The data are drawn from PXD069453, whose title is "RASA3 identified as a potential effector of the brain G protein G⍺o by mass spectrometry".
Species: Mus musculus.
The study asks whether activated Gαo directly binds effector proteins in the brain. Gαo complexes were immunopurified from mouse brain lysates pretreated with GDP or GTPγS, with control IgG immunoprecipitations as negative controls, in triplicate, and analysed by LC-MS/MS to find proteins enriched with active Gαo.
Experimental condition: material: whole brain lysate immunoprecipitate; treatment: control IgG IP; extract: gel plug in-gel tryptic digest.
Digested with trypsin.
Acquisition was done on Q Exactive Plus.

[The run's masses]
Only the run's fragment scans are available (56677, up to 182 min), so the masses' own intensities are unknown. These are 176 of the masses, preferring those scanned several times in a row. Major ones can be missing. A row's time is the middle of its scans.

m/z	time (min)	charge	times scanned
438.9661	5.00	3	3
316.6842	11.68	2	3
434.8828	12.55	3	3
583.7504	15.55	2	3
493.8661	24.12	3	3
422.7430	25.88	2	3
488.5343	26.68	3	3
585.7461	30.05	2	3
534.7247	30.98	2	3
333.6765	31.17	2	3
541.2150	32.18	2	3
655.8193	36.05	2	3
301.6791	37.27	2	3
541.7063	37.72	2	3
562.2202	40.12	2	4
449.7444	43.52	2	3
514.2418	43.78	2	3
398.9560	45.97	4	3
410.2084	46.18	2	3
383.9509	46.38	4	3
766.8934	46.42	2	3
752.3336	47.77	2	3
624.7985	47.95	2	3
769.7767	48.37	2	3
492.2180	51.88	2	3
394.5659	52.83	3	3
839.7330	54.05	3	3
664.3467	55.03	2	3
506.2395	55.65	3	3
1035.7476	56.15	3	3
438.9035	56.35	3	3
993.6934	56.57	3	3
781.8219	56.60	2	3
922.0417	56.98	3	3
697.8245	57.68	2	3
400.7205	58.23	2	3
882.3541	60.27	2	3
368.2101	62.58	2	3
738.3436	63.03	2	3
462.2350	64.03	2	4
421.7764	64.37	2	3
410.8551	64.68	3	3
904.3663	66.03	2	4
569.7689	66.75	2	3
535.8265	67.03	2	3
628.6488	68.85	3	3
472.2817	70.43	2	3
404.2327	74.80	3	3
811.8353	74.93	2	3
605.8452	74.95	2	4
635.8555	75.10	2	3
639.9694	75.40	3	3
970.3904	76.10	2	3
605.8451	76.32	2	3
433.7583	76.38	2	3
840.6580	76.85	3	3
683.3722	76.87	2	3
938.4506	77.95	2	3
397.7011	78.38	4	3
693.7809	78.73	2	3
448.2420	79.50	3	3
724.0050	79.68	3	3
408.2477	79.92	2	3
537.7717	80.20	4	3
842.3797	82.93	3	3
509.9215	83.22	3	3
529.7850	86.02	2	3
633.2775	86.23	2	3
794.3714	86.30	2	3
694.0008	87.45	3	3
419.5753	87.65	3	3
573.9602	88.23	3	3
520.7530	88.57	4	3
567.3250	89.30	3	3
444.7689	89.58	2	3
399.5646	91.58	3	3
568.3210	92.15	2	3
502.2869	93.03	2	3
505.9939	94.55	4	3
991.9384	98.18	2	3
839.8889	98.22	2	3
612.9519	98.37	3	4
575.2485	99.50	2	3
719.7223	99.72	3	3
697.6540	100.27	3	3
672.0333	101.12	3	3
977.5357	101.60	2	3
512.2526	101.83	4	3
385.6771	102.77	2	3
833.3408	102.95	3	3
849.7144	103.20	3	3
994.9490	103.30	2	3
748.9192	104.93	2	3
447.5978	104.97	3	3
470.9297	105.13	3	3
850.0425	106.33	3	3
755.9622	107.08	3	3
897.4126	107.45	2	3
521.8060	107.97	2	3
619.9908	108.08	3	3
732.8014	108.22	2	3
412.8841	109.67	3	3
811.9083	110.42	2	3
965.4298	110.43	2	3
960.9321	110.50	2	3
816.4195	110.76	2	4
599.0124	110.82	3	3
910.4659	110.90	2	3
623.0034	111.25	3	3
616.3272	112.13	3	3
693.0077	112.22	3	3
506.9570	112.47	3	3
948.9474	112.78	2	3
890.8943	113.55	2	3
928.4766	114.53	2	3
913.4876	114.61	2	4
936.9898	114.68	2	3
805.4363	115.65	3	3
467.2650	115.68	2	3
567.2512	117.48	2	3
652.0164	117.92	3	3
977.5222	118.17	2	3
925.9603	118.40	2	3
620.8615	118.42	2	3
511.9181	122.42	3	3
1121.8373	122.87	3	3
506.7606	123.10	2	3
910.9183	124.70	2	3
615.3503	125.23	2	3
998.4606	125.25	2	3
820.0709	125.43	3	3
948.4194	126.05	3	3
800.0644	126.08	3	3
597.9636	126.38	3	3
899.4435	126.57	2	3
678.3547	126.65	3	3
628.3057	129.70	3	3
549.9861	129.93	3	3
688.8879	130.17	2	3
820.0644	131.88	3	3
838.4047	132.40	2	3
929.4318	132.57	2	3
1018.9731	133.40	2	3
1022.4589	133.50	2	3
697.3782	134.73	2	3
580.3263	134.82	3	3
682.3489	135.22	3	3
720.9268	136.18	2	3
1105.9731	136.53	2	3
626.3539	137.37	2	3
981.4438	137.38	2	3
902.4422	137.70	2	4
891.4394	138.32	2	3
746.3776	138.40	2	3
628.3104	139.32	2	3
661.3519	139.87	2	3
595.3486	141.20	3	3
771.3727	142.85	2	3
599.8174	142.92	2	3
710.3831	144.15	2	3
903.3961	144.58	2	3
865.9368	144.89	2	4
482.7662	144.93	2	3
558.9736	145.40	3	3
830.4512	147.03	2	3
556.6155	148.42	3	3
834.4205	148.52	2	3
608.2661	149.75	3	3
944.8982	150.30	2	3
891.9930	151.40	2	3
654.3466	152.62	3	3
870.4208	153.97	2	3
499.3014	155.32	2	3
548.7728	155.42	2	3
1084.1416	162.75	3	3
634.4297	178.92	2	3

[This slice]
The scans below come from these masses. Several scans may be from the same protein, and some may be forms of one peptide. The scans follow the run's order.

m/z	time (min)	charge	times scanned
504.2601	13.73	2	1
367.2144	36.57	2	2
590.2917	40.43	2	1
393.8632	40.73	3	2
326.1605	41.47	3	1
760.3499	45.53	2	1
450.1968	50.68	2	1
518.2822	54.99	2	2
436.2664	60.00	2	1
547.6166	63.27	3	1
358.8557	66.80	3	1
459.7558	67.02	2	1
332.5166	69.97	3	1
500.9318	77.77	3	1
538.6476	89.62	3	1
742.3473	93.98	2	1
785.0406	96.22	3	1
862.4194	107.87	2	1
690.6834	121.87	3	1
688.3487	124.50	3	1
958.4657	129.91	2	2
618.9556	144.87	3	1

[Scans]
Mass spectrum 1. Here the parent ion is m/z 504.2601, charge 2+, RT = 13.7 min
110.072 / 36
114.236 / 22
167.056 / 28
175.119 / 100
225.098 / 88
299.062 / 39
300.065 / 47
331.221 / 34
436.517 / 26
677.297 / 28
Leading candidate: SHHSLDRR, probability 90%
Fragment annotation: 175.119: y1; 225.098: b2; 110.072: imm H; 331.221: y2; 677.297: b6

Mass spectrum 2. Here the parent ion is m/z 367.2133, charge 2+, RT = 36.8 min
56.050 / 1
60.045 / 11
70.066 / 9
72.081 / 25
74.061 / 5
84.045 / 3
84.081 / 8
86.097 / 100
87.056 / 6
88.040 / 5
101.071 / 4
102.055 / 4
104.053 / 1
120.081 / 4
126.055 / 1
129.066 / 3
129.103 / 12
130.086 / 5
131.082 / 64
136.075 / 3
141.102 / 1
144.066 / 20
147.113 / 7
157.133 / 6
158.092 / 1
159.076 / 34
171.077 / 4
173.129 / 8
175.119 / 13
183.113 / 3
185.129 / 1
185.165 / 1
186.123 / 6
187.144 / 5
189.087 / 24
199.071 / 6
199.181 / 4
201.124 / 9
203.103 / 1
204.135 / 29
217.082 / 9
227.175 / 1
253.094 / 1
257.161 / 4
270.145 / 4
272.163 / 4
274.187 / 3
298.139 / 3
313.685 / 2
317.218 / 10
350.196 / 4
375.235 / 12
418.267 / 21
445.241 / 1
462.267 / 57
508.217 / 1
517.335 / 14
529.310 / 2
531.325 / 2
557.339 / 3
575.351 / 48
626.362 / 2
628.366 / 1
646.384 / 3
Leading candidate: SALSTVR, probability 65%; else SAISTVR, probability 35%
Mass alone cannot separate the I and L versions.
Fragment annotation, taking the likeliest candidate: 86.097: imm L/I; 131.082: a2; 462.267: y4; 575.351: y5; 159.076: b2; 72.081: imm V; 189.087: internal ST; 175.119: y1; 375.235: y3; 60.045: a1; 201.124: internal LS; 173.129: internal LS-CO; 157.133: internal AL-CO; 74.061: imm T; 171.077: internal ST-H2O; 257.161: y2-NH3; 272.163: b3; 274.187: y2; 557.339: y5-H2O; 183.113: internal LS-H2O; 646.384: y6; 185.129: internal AL; 158.092: y1-NH3; 445.241: y4-NH3

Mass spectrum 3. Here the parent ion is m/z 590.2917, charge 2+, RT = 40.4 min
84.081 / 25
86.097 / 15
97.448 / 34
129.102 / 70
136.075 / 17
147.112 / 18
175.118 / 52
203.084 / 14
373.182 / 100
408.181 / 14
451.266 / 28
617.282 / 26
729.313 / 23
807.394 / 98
Leading candidate: RTDPSGDYIR, probability 90%
Fragment annotation: 373.182: b3; 807.394: y7; 175.118: y1; 451.266: y3; 729.313: b7; 136.075: imm Y; 86.097: imm L/I

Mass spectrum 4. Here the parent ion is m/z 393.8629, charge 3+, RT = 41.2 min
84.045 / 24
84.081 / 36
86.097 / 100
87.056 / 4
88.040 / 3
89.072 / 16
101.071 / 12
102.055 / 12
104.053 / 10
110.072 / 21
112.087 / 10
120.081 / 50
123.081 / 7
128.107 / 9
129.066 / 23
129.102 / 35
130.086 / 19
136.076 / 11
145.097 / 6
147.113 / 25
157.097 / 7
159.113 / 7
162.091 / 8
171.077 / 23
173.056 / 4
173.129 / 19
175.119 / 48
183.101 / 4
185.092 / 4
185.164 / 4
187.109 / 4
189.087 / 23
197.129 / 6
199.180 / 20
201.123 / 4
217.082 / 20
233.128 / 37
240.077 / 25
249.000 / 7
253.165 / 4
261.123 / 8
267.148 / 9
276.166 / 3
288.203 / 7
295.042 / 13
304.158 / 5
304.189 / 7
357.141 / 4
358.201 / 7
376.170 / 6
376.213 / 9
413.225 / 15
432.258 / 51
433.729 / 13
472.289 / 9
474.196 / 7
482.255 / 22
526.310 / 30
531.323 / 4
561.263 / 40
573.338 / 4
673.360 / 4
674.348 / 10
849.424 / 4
Leading candidate: TDPSGDYIRR, probability 90%
Fragment annotation: 86.097: imm L/I; 175.119: y1; 189.087: a2; 482.255: y8 2+; 217.082: b2; 433.729: y7 2+; 136.076: imm Y; 112.087: imm R-NH3; 304.189: y4 2+; 849.424: y7-NH3; 357.141: internal DPSG; 88.040: imm D

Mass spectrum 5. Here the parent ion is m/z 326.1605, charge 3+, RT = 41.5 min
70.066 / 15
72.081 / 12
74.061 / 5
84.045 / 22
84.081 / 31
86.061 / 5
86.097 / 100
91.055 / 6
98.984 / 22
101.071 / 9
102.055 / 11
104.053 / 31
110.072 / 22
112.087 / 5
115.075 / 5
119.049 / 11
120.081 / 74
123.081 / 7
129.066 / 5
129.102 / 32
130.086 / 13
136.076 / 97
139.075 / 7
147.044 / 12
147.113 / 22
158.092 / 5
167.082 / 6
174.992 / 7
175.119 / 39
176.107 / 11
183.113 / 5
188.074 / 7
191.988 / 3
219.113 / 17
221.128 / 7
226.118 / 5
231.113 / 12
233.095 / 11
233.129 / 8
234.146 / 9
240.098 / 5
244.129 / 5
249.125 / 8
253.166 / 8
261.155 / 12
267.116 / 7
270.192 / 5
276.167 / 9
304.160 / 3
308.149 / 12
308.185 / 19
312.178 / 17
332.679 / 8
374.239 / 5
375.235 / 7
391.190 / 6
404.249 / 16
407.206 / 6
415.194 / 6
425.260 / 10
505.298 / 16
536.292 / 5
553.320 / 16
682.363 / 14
Leading candidate: YMEQLHR, probability 99%
Fragment annotation: 86.097: imm L/I; 136.076: imm Y; 175.119: y1; 104.053: imm M; 110.072: imm H; 84.045: imm E-H2O; 312.178: y2; 553.320: y4; 682.363: y5; 102.055: imm E; 425.260: y3; 101.071: imm Q; 332.679: y5-H2O 2+; 267.116: a2; 407.206: y6 2+; 112.087: imm R-NH3; 158.092: y1-NH3; 536.292: y4-NH3

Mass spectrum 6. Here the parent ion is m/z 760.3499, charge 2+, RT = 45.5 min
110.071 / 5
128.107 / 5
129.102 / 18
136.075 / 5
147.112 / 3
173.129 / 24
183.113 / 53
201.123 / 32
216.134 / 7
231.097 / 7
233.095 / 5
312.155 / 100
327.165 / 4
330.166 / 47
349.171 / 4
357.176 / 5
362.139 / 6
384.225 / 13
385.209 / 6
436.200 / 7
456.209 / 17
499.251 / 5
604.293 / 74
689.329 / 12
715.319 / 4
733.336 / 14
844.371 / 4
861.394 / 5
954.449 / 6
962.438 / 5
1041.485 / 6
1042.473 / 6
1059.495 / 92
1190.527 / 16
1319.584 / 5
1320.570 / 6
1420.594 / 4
Leading candidate: VTEMPTQEPASKDS, probability 99%
Fragment annotation: 312.155: b3-H2O; 1059.495: y10; 604.293: y6; 183.113: b2-H2O; 330.166: b3; 201.123: b2; 173.129: a2; 456.209: internal PTQE; 1190.527: y11; 733.336: y7; 384.225: internal PASK; 231.097: internal TE; 216.134: internal SK; 436.200: y4; 1042.473: y10-NH3; 1041.485: y10-H2O; 362.139: internal TEM; 962.438: y9; 861.394: y8; 1319.584: y12; 499.251: internal PASKD; 715.319: y7-H2O; 844.371: y8-NH3; 349.171: y3; 327.165: internal PTQ

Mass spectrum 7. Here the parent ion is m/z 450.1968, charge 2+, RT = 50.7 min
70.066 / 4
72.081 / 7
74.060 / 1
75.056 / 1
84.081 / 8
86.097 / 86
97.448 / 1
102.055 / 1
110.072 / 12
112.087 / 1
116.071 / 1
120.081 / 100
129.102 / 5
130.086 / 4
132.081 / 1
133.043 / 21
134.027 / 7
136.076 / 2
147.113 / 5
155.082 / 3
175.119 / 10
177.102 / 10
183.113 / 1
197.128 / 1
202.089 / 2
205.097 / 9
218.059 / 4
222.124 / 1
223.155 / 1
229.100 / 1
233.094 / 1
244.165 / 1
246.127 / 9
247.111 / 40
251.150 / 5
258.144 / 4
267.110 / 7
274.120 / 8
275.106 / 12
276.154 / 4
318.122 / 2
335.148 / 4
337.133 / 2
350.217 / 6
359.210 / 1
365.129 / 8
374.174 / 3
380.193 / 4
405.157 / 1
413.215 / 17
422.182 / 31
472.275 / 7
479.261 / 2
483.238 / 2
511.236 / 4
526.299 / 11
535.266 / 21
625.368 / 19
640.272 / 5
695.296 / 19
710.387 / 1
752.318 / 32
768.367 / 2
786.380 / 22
Leading candidate: FGC[+57.0215]LSC[+57.0215]R, probability 99%
Fragment annotation: 120.081: imm F; 86.097: imm L/I; 752.318: y6; 422.182: y3; 133.043: imm C(cam); 535.266: y4; 695.296: y5; 177.102: a2; 175.119: y1; 205.097: b2; 246.127: internal C[+57.0215]L-CO; 274.120: internal C[+57.0215]L; 365.129: b3; 218.059: internal GC[+57.0215]; 335.148: y2; 318.122: y2-NH3; 337.133: a3; 405.157: y3-NH3; 112.087: imm R-NH3

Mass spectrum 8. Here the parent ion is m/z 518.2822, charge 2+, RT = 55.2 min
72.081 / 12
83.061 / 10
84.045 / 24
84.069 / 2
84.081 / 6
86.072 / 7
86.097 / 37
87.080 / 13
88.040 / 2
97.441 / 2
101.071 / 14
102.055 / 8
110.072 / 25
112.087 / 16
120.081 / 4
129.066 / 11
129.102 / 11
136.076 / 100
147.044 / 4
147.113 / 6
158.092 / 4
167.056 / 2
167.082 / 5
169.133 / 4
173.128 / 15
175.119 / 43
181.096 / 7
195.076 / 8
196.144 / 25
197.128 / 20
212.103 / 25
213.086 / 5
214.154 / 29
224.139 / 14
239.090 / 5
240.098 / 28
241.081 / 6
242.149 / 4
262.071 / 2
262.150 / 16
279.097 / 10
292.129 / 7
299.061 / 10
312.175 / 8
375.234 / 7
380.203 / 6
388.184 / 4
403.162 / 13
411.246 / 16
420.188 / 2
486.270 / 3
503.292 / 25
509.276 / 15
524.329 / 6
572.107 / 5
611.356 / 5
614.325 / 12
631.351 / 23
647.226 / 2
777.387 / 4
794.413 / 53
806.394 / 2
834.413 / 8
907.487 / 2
Leading candidate: QIYQQLSR, probability 99%
Fragment annotation: 136.076: imm Y; 794.413: y6; 175.119: y1; 86.097: imm L/I; 214.154: a2; 503.292: y4; 84.045: imm Q-NH3; 631.351: y5; 112.087: imm R-NH3; 262.150: y2; 509.276: precursor-H2O 2+; 101.071: a1; 224.139: b2-H2O; 614.325: y5-NH3; 375.234: y3; 292.129: internal YQ; 777.387: y6-NH3; 158.092: y1-NH3; 242.149: b2; 388.184: b3-NH3; 486.270: y4-NH3; 420.188: internal YQQ

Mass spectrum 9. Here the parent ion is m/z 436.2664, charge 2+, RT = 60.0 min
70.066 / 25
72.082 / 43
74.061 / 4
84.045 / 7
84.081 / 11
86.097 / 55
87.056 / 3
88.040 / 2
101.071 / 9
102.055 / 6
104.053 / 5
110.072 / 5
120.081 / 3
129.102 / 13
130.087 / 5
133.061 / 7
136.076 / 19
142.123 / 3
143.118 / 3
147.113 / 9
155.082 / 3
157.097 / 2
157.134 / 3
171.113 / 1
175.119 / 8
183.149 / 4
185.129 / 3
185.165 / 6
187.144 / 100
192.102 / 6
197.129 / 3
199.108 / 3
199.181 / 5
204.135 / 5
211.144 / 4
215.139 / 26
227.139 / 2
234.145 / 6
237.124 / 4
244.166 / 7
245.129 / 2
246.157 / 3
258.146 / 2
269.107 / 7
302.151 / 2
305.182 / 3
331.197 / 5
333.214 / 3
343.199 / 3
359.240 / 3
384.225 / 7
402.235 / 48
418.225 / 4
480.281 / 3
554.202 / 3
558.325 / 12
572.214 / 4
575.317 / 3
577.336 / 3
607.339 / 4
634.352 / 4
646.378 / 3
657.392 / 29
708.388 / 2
Leading candidate: TIVGVPTGK, probability 99%
Fragment annotation: 187.144: a2; 86.097: imm L/I; 402.235: y4; 72.082: imm V; 657.392: y7; 215.139: b2; 70.066: imm P; 129.102: y1-H2O; 558.325: y6; 84.081: imm K-NH3; 147.113: y1; 384.225: y4-H2O; 204.135: y2; 130.087: y1-NH3; 74.061: a1; 199.108: internal PT; 197.129: b2-H2O; 305.182: y3; 157.097: internal VG; 171.113: internal PT-CO

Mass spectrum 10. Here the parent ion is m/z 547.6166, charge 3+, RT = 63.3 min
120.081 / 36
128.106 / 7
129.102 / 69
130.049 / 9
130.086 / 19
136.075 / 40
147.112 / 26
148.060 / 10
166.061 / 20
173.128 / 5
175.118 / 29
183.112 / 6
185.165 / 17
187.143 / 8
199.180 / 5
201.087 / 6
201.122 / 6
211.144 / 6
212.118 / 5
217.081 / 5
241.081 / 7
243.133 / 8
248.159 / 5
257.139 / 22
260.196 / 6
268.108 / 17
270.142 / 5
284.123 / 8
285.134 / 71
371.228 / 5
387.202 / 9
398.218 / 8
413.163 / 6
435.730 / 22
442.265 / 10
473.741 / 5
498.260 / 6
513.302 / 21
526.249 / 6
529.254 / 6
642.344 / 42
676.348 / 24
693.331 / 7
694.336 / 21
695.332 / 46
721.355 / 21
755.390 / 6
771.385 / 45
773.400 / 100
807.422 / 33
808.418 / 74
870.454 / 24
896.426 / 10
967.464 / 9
Leading candidate: KLEAAEEPPGEELTK, probability 99%
Fragment annotation: 773.400: y7; 129.102: y1-H2O; 771.385: b7; 642.344: b6; 147.112: y1; 676.348: y6; 870.454: y8; 435.730: y8 2+; 513.302: b5; 130.086: y1-NH3; 442.265: b4; 387.202: y7 2+; 284.123: internal PGE; 413.163: internal PGEE; 526.249: internal PGEEL; 755.390: y7-H2O; 248.159: y2; 371.228: b3

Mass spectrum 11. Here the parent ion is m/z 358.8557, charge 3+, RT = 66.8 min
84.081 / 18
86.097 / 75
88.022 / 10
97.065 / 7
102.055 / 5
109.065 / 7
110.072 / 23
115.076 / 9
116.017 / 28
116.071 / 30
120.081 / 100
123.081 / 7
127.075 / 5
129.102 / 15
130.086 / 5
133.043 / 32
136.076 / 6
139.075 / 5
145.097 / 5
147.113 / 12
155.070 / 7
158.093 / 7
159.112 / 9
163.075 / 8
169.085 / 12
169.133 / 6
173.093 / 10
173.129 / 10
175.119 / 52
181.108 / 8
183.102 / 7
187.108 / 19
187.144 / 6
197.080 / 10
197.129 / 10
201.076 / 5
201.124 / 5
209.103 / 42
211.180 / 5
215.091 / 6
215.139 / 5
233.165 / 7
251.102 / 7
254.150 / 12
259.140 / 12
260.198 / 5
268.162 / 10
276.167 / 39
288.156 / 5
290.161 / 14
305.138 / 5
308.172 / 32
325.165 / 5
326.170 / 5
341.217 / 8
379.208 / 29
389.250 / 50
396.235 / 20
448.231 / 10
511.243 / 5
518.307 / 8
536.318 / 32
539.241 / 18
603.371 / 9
Leading candidate: HAVAC[+57.0215]FLTR, probability 99%
Fragment annotation: 120.081: imm F; 86.097: imm L/I; 175.119: y1; 389.250: y3; 209.103: b2; 276.167: y2; 133.043: imm C(cam); 536.318: y4; 308.172: b3; 379.208: b4; 110.072: imm H; 539.241: b5; 290.161: b3-H2O; 259.140: y2-NH3; 197.129: internal LT-H2O; 518.307: y4-H2O; 181.108: a2; 158.093: y1-NH3; 187.144: internal LT-CO; 215.139: internal LT; 511.243: a5

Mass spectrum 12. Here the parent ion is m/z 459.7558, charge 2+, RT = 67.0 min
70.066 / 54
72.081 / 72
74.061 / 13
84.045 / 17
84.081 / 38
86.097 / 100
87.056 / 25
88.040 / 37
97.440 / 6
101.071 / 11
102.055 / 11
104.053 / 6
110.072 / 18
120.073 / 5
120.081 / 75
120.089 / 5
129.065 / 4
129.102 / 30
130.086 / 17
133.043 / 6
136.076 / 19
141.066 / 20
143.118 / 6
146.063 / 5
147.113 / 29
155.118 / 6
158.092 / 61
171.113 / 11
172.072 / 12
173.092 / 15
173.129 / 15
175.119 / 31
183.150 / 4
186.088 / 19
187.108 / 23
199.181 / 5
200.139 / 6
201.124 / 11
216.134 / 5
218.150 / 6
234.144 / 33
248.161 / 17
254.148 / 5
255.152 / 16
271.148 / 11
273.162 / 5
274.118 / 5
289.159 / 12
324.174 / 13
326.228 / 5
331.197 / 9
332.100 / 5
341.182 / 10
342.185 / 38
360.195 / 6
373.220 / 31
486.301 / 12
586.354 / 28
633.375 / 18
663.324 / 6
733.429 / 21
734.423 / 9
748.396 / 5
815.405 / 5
Leading candidate: NAFGAPLTK, probability 45%; else something else, probability 55%
Fragment annotation: 86.097: imm L/I; 120.081: imm F; 158.092: a2; 70.066: imm P; 84.081: imm K-NH3; 129.102: y1-H2O; 147.113: y1; 586.354: y6; 87.056: a1; 733.429: y7; 186.088: b2; 248.161: y2; 130.086: y1-NH3; 74.061: imm T

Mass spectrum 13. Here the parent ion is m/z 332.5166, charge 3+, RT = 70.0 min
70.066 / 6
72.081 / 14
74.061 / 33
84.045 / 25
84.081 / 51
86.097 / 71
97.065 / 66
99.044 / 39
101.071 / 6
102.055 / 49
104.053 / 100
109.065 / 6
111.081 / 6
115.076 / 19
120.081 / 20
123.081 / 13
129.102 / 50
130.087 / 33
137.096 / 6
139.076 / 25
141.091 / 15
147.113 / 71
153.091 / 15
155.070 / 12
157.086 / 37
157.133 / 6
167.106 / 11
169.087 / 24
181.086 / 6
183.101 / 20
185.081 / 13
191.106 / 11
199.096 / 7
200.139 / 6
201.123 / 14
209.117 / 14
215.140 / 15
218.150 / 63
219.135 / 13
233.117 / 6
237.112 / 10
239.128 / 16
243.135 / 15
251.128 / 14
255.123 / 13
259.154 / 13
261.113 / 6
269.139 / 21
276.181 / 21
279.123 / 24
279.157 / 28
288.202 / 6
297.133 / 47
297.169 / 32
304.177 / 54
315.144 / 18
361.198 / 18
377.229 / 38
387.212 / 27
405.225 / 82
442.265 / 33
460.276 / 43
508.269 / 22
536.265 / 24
Leading candidate: RFTMELAK, probability 99%
Fragment annotation: 104.053: imm M; 405.225: b3; 86.097: imm L/I; 147.113: y1; 218.150: y2; 304.177: b2; 84.081: imm K-NH3; 129.102: y1-H2O; 102.055: imm E; 460.276: y4; 377.229: a3; 130.087: y1-NH3; 74.061: y1 2+; 442.265: y4-H2O; 387.212: b3-H2O; 84.045: imm E-H2O; 536.265: b4; 508.269: a4; 276.181: a2; 120.081: imm F; 215.140: internal EL-CO; 243.135: internal EL; 201.123: y2-NH3; 200.139: y2-H2O

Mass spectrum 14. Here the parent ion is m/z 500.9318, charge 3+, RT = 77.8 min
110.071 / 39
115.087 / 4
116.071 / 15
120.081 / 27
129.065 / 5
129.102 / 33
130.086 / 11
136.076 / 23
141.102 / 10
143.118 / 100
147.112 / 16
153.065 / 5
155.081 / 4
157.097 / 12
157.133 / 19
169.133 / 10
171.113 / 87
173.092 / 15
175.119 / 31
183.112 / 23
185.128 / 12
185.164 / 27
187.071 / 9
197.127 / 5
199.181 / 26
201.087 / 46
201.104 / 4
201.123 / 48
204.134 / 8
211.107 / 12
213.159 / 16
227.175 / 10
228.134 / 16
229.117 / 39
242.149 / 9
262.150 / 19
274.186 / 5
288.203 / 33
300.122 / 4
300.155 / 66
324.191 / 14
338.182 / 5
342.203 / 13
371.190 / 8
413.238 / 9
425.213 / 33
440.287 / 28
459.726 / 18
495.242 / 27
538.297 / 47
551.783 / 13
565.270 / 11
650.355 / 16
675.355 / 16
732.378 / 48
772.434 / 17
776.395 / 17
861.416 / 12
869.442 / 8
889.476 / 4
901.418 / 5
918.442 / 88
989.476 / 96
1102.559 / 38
Leading candidate: VAEVLAGEGHLYSR, probability 99%
Fragment annotation: 143.118: a2; 989.476: y9; 918.442: y8; 171.113: b2; 300.155: b3; 201.123: internal EV-CO; 732.378: y6; 538.297: y4; 201.087: internal AE; 110.071: imm H; 229.117: internal EV; 1102.559: y10; 425.213: y3; 175.119: y1; 185.164: internal VL-CO; 495.242: y9 2+; 136.076: imm Y; 262.150: y2; 157.133: internal LA-CO; 459.726: y8 2+; 213.159: internal VL; 675.355: y5; 173.092: internal AE-CO; 324.191: internal EVL-H2O; 342.203: internal EVL; 551.783: y10 2+; 861.416: y7; 185.128: internal LA; 211.107: internal EV-H2O; 242.149: internal LAG; 413.238: internal AEVL; 187.071: internal GE; 371.190: internal LAGE; 338.182: y5 2+; 129.065: internal AG; 901.418: y8-NH3

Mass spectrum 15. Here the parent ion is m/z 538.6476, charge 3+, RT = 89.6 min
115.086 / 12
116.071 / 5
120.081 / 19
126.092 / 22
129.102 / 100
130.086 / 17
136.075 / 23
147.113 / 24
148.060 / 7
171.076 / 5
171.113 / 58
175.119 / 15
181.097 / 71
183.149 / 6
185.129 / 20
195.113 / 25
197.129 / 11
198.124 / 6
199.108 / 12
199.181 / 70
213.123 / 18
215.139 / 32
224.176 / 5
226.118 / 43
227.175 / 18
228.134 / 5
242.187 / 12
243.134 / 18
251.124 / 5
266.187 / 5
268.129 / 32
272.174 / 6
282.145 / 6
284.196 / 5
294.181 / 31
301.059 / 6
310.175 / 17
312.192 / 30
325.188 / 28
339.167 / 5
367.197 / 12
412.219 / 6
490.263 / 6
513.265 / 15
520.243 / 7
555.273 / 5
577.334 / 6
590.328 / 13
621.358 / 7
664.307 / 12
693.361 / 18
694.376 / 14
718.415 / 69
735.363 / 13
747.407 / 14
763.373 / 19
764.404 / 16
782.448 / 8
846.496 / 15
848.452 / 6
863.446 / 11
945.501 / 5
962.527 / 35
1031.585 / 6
Leading candidate: IIELNGQKPPLTYK, probability 99%
Fragment annotation: 129.102: y1-H2O; 199.181: a2; 718.415: y6; 294.181: internal PLT-H2O; 312.192: internal PLT; 147.113: y1; 136.075: imm Y; 227.175: b2; 310.175: y2; 130.086: y1-NH3; 846.496: y7; 694.376: y12 2+; 621.358: y5; 1031.585: y9

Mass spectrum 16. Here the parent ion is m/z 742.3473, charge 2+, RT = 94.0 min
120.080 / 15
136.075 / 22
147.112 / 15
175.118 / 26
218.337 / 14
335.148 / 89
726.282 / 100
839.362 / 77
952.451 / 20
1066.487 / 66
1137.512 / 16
Leading candidate: ASSTANLIFEDC[+57.0215]R, probability 99%
Fragment annotation: 726.282: y5; 335.148: y2; 839.362: y6; 1066.487: y8; 175.118: y1; 952.451: y7; 1137.512: y9; 120.080: imm F

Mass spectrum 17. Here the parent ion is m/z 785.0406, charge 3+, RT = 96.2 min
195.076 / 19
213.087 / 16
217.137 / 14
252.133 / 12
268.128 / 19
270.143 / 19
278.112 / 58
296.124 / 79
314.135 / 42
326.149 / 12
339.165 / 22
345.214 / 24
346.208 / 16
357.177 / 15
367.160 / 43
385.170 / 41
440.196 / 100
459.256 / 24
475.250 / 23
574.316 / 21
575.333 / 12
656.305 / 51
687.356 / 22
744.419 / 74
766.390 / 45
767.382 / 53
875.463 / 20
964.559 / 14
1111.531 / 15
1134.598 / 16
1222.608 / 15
Leading candidate: unidentified

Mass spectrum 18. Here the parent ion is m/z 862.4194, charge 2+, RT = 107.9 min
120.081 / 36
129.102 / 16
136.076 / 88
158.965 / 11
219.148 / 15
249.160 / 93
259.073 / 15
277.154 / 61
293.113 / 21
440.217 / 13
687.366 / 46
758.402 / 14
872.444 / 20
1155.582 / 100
Leading candidate: YIYEPWNAPESVQK, probability 90%
Fragment annotation: 1155.582: y10; 249.160: a2; 136.076: imm Y; 277.154: b2; 687.366: y6; 293.113: internal YE; 872.444: y8; 129.102: y1-H2O; 758.402: y7; 440.217: b3

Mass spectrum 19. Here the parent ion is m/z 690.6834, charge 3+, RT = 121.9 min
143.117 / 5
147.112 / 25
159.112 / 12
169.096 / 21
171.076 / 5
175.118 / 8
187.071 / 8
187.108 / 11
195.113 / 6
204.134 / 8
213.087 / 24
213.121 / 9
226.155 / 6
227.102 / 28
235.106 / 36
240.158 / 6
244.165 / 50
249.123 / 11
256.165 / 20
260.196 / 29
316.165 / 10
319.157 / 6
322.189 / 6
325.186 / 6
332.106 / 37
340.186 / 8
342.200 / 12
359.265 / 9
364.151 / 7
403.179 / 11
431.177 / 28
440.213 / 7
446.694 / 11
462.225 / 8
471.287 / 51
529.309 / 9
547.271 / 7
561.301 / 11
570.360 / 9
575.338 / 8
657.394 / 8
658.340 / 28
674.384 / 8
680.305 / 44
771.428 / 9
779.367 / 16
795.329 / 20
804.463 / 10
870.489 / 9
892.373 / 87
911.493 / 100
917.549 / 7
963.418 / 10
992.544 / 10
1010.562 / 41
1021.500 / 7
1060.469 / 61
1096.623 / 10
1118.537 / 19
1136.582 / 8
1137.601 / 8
Leading candidate: [+26.0157]-KGFIGPGIDVPAPDMSTGER, probability 45%; else something else, probability 55%
Fragment annotation: 911.493: b9; 892.373: y8; 1060.469: y10; 680.305: y6; 1010.562: b10; 795.329: y7; 342.200: b7 2+; 446.694: y8 2+; 963.418: y9; 992.544: b10-H2O; 529.309: b5; 175.118: y1; 462.225: y4; 195.113: b2-NH3; 325.186: internal IGPG

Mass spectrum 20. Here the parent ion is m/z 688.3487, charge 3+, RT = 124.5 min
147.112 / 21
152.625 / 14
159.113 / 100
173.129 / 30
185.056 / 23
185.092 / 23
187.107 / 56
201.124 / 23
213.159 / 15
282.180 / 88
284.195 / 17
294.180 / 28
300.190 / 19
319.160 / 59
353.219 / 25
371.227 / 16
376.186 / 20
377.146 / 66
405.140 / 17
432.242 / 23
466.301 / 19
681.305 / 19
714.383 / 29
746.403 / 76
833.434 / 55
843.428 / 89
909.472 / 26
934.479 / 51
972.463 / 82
Leading candidate: LSVLAVDPSSC[+57.0215]TSGGSLLGDK, probability 90%
Fragment annotation: 159.113: internal SV-CO; 282.180: b3-H2O; 746.403: y8; 319.160: y3; 187.107: internal SV; 833.434: y9; 934.479: y10; 173.129: a2; 185.092: internal PS; 432.242: y4; 201.124: b2; 147.112: y1; 466.301: b5-H2O; 300.190: b3; 284.195: internal VLA; 371.227: internal SVLA; 213.159: internal VL

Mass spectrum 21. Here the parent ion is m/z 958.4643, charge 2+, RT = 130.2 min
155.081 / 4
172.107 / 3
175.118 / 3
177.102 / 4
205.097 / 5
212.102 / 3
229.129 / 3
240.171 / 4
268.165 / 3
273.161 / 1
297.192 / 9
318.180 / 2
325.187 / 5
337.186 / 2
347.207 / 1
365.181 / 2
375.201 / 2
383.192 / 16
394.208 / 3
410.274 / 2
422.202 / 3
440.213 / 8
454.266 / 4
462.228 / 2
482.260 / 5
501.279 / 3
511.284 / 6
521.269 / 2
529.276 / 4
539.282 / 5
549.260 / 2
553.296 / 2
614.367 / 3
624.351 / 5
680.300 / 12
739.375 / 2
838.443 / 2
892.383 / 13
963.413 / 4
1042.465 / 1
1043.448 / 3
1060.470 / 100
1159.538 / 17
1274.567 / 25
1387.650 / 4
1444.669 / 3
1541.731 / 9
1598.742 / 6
Leading candidate: GFIGPGIDVPAPDMSTGER, probability 99%
Fragment annotation: 1060.470: y10; 1274.567: y12; 1159.538: y11; 383.192: internal PGID; 892.383: y8; 680.300: y6; 1541.731: y15; 1598.742: y16; 482.260: internal PGIDV; 325.187: internal IGPG; 205.097: b2; 624.351: b7-H2O; 1387.650: y13; 177.102: a2; 529.276: b6; 155.081: internal GP; 963.413: y9; 268.165: internal IGP; 1444.669: y14; 212.102: internal GPG; 501.279: a6; 175.118: y1; 1043.448: y10-NH3; 838.443: b9-H2O; 375.201: b4; 549.260: y5; 739.375: b8-H2O; 318.180: b3; 462.228: y4; 1042.465: y10-H2O; 347.207: a4

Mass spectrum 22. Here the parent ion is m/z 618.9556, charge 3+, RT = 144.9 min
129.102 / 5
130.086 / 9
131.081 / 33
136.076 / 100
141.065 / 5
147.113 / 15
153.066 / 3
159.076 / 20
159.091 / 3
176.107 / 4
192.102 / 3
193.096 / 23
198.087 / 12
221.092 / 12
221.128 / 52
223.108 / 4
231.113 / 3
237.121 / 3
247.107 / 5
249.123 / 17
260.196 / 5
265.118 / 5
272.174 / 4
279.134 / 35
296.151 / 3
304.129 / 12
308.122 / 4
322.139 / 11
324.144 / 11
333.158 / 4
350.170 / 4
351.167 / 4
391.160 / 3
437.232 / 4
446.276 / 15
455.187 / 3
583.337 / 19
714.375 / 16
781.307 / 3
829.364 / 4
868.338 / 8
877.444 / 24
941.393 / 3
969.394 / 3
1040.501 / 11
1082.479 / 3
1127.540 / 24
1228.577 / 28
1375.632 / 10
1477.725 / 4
Leading candidate: ASGYTFTSYWMQWVK, probability 99%
Fragment annotation: 136.076: imm Y; 221.128: internal TF-CO; 131.081: a2; 1228.577: y9; 1127.540: y8; 877.444: y6; 193.096: internal GY-CO; 159.076: b2; 249.123: internal TF; 147.113: y1; 304.129: internal GYT-H2O; 221.092: internal GY; 198.087: b3-H2O; 1040.501: y7; 322.139: internal GYT; 1375.632: y10; 130.086: y1-NH3; 265.118: internal YT; 141.065: b2-H2O; 247.107: internal YT-H2O; 129.102: y1-H2O; 308.122: internal SGY; 350.170: internal TFT; 237.121: internal YT-CO; 159.091: imm W; 231.113: internal TF-H2O

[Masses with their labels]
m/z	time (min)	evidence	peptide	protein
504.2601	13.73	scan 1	SHHSLDRR	Fasn
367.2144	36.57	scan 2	SALSTVR (I or L uncertain)	Dusp3 (or a close relative)
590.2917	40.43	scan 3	RTDPSGDYIR	Cry2
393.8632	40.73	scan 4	TDPSGDYIRR	Cry2
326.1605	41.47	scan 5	YMEQLHR	Usp46
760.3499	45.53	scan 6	VTEMPTQEPASKDS	Cry2
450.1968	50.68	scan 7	FGC[+57.0215]LSC[+57.0215]R	Cry2 (or a close relative)
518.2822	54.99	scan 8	QIYQQLSR	Cry2 (or a close relative)
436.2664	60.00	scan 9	TIVGVPTGK	Zc2hc1a
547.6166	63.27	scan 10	KLEAAEEPPGEELTK	Cry2
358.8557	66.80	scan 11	HAVAC[+57.0215]FLTR	Cry2 (or a close relative)
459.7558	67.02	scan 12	NAFGAPLTK (only a guess)	Acads, if the peptide is right
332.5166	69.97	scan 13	RFTMELAK	Glud1
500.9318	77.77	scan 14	VAEVLAGEGHLYSR	Fasn
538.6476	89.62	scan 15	IIELNGQKPPLTYK	Cry2
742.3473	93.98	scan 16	ASSTANLIFEDC[+57.0215]R	Acads
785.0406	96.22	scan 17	unknown	-
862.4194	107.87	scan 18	YIYEPWNAPESVQK	Cry2
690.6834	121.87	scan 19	[+26.0157]-KGFIGPGIDVPAPDMSTGER (only a guess)	Glud1, if the peptide is right
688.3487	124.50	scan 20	LSVLAVDPSSC[+57.0215]TSGGSLLGDK	Mmaa
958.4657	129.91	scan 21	GFIGPGIDVPAPDMSTGER	Glud1
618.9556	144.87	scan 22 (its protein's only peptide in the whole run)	ASGYTFTSYWMQWVK	Ighv1-50 (rests on one peptide)

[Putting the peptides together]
- Scans 1 and 14: 2 peptides of Fatty acid synthase (Fasn, P19096). These scans cover residues 1237-1250 and 2400-2407 of its 2504 residues.
- Scans 3, 4, 6, 7, 8, 10, 11, 15 and 18: 9 peptides of Cryptochrome-2 (Cry2, Q9R194). These scans cover residues 156-169, 275-281, 377-385, 439-449, 461-474, 504-511, 561-575 and 579-592 of its 592 residues. 3 of the peptides could also come from a close relative.
- Scans 13 and 21: 2 peptides of Glutamate dehydrogenase 1, mitochondrial (Glud1, P26443). These scans cover residues 204-211 and 213-231 of its 558 residues. Scan 19 may belong here too.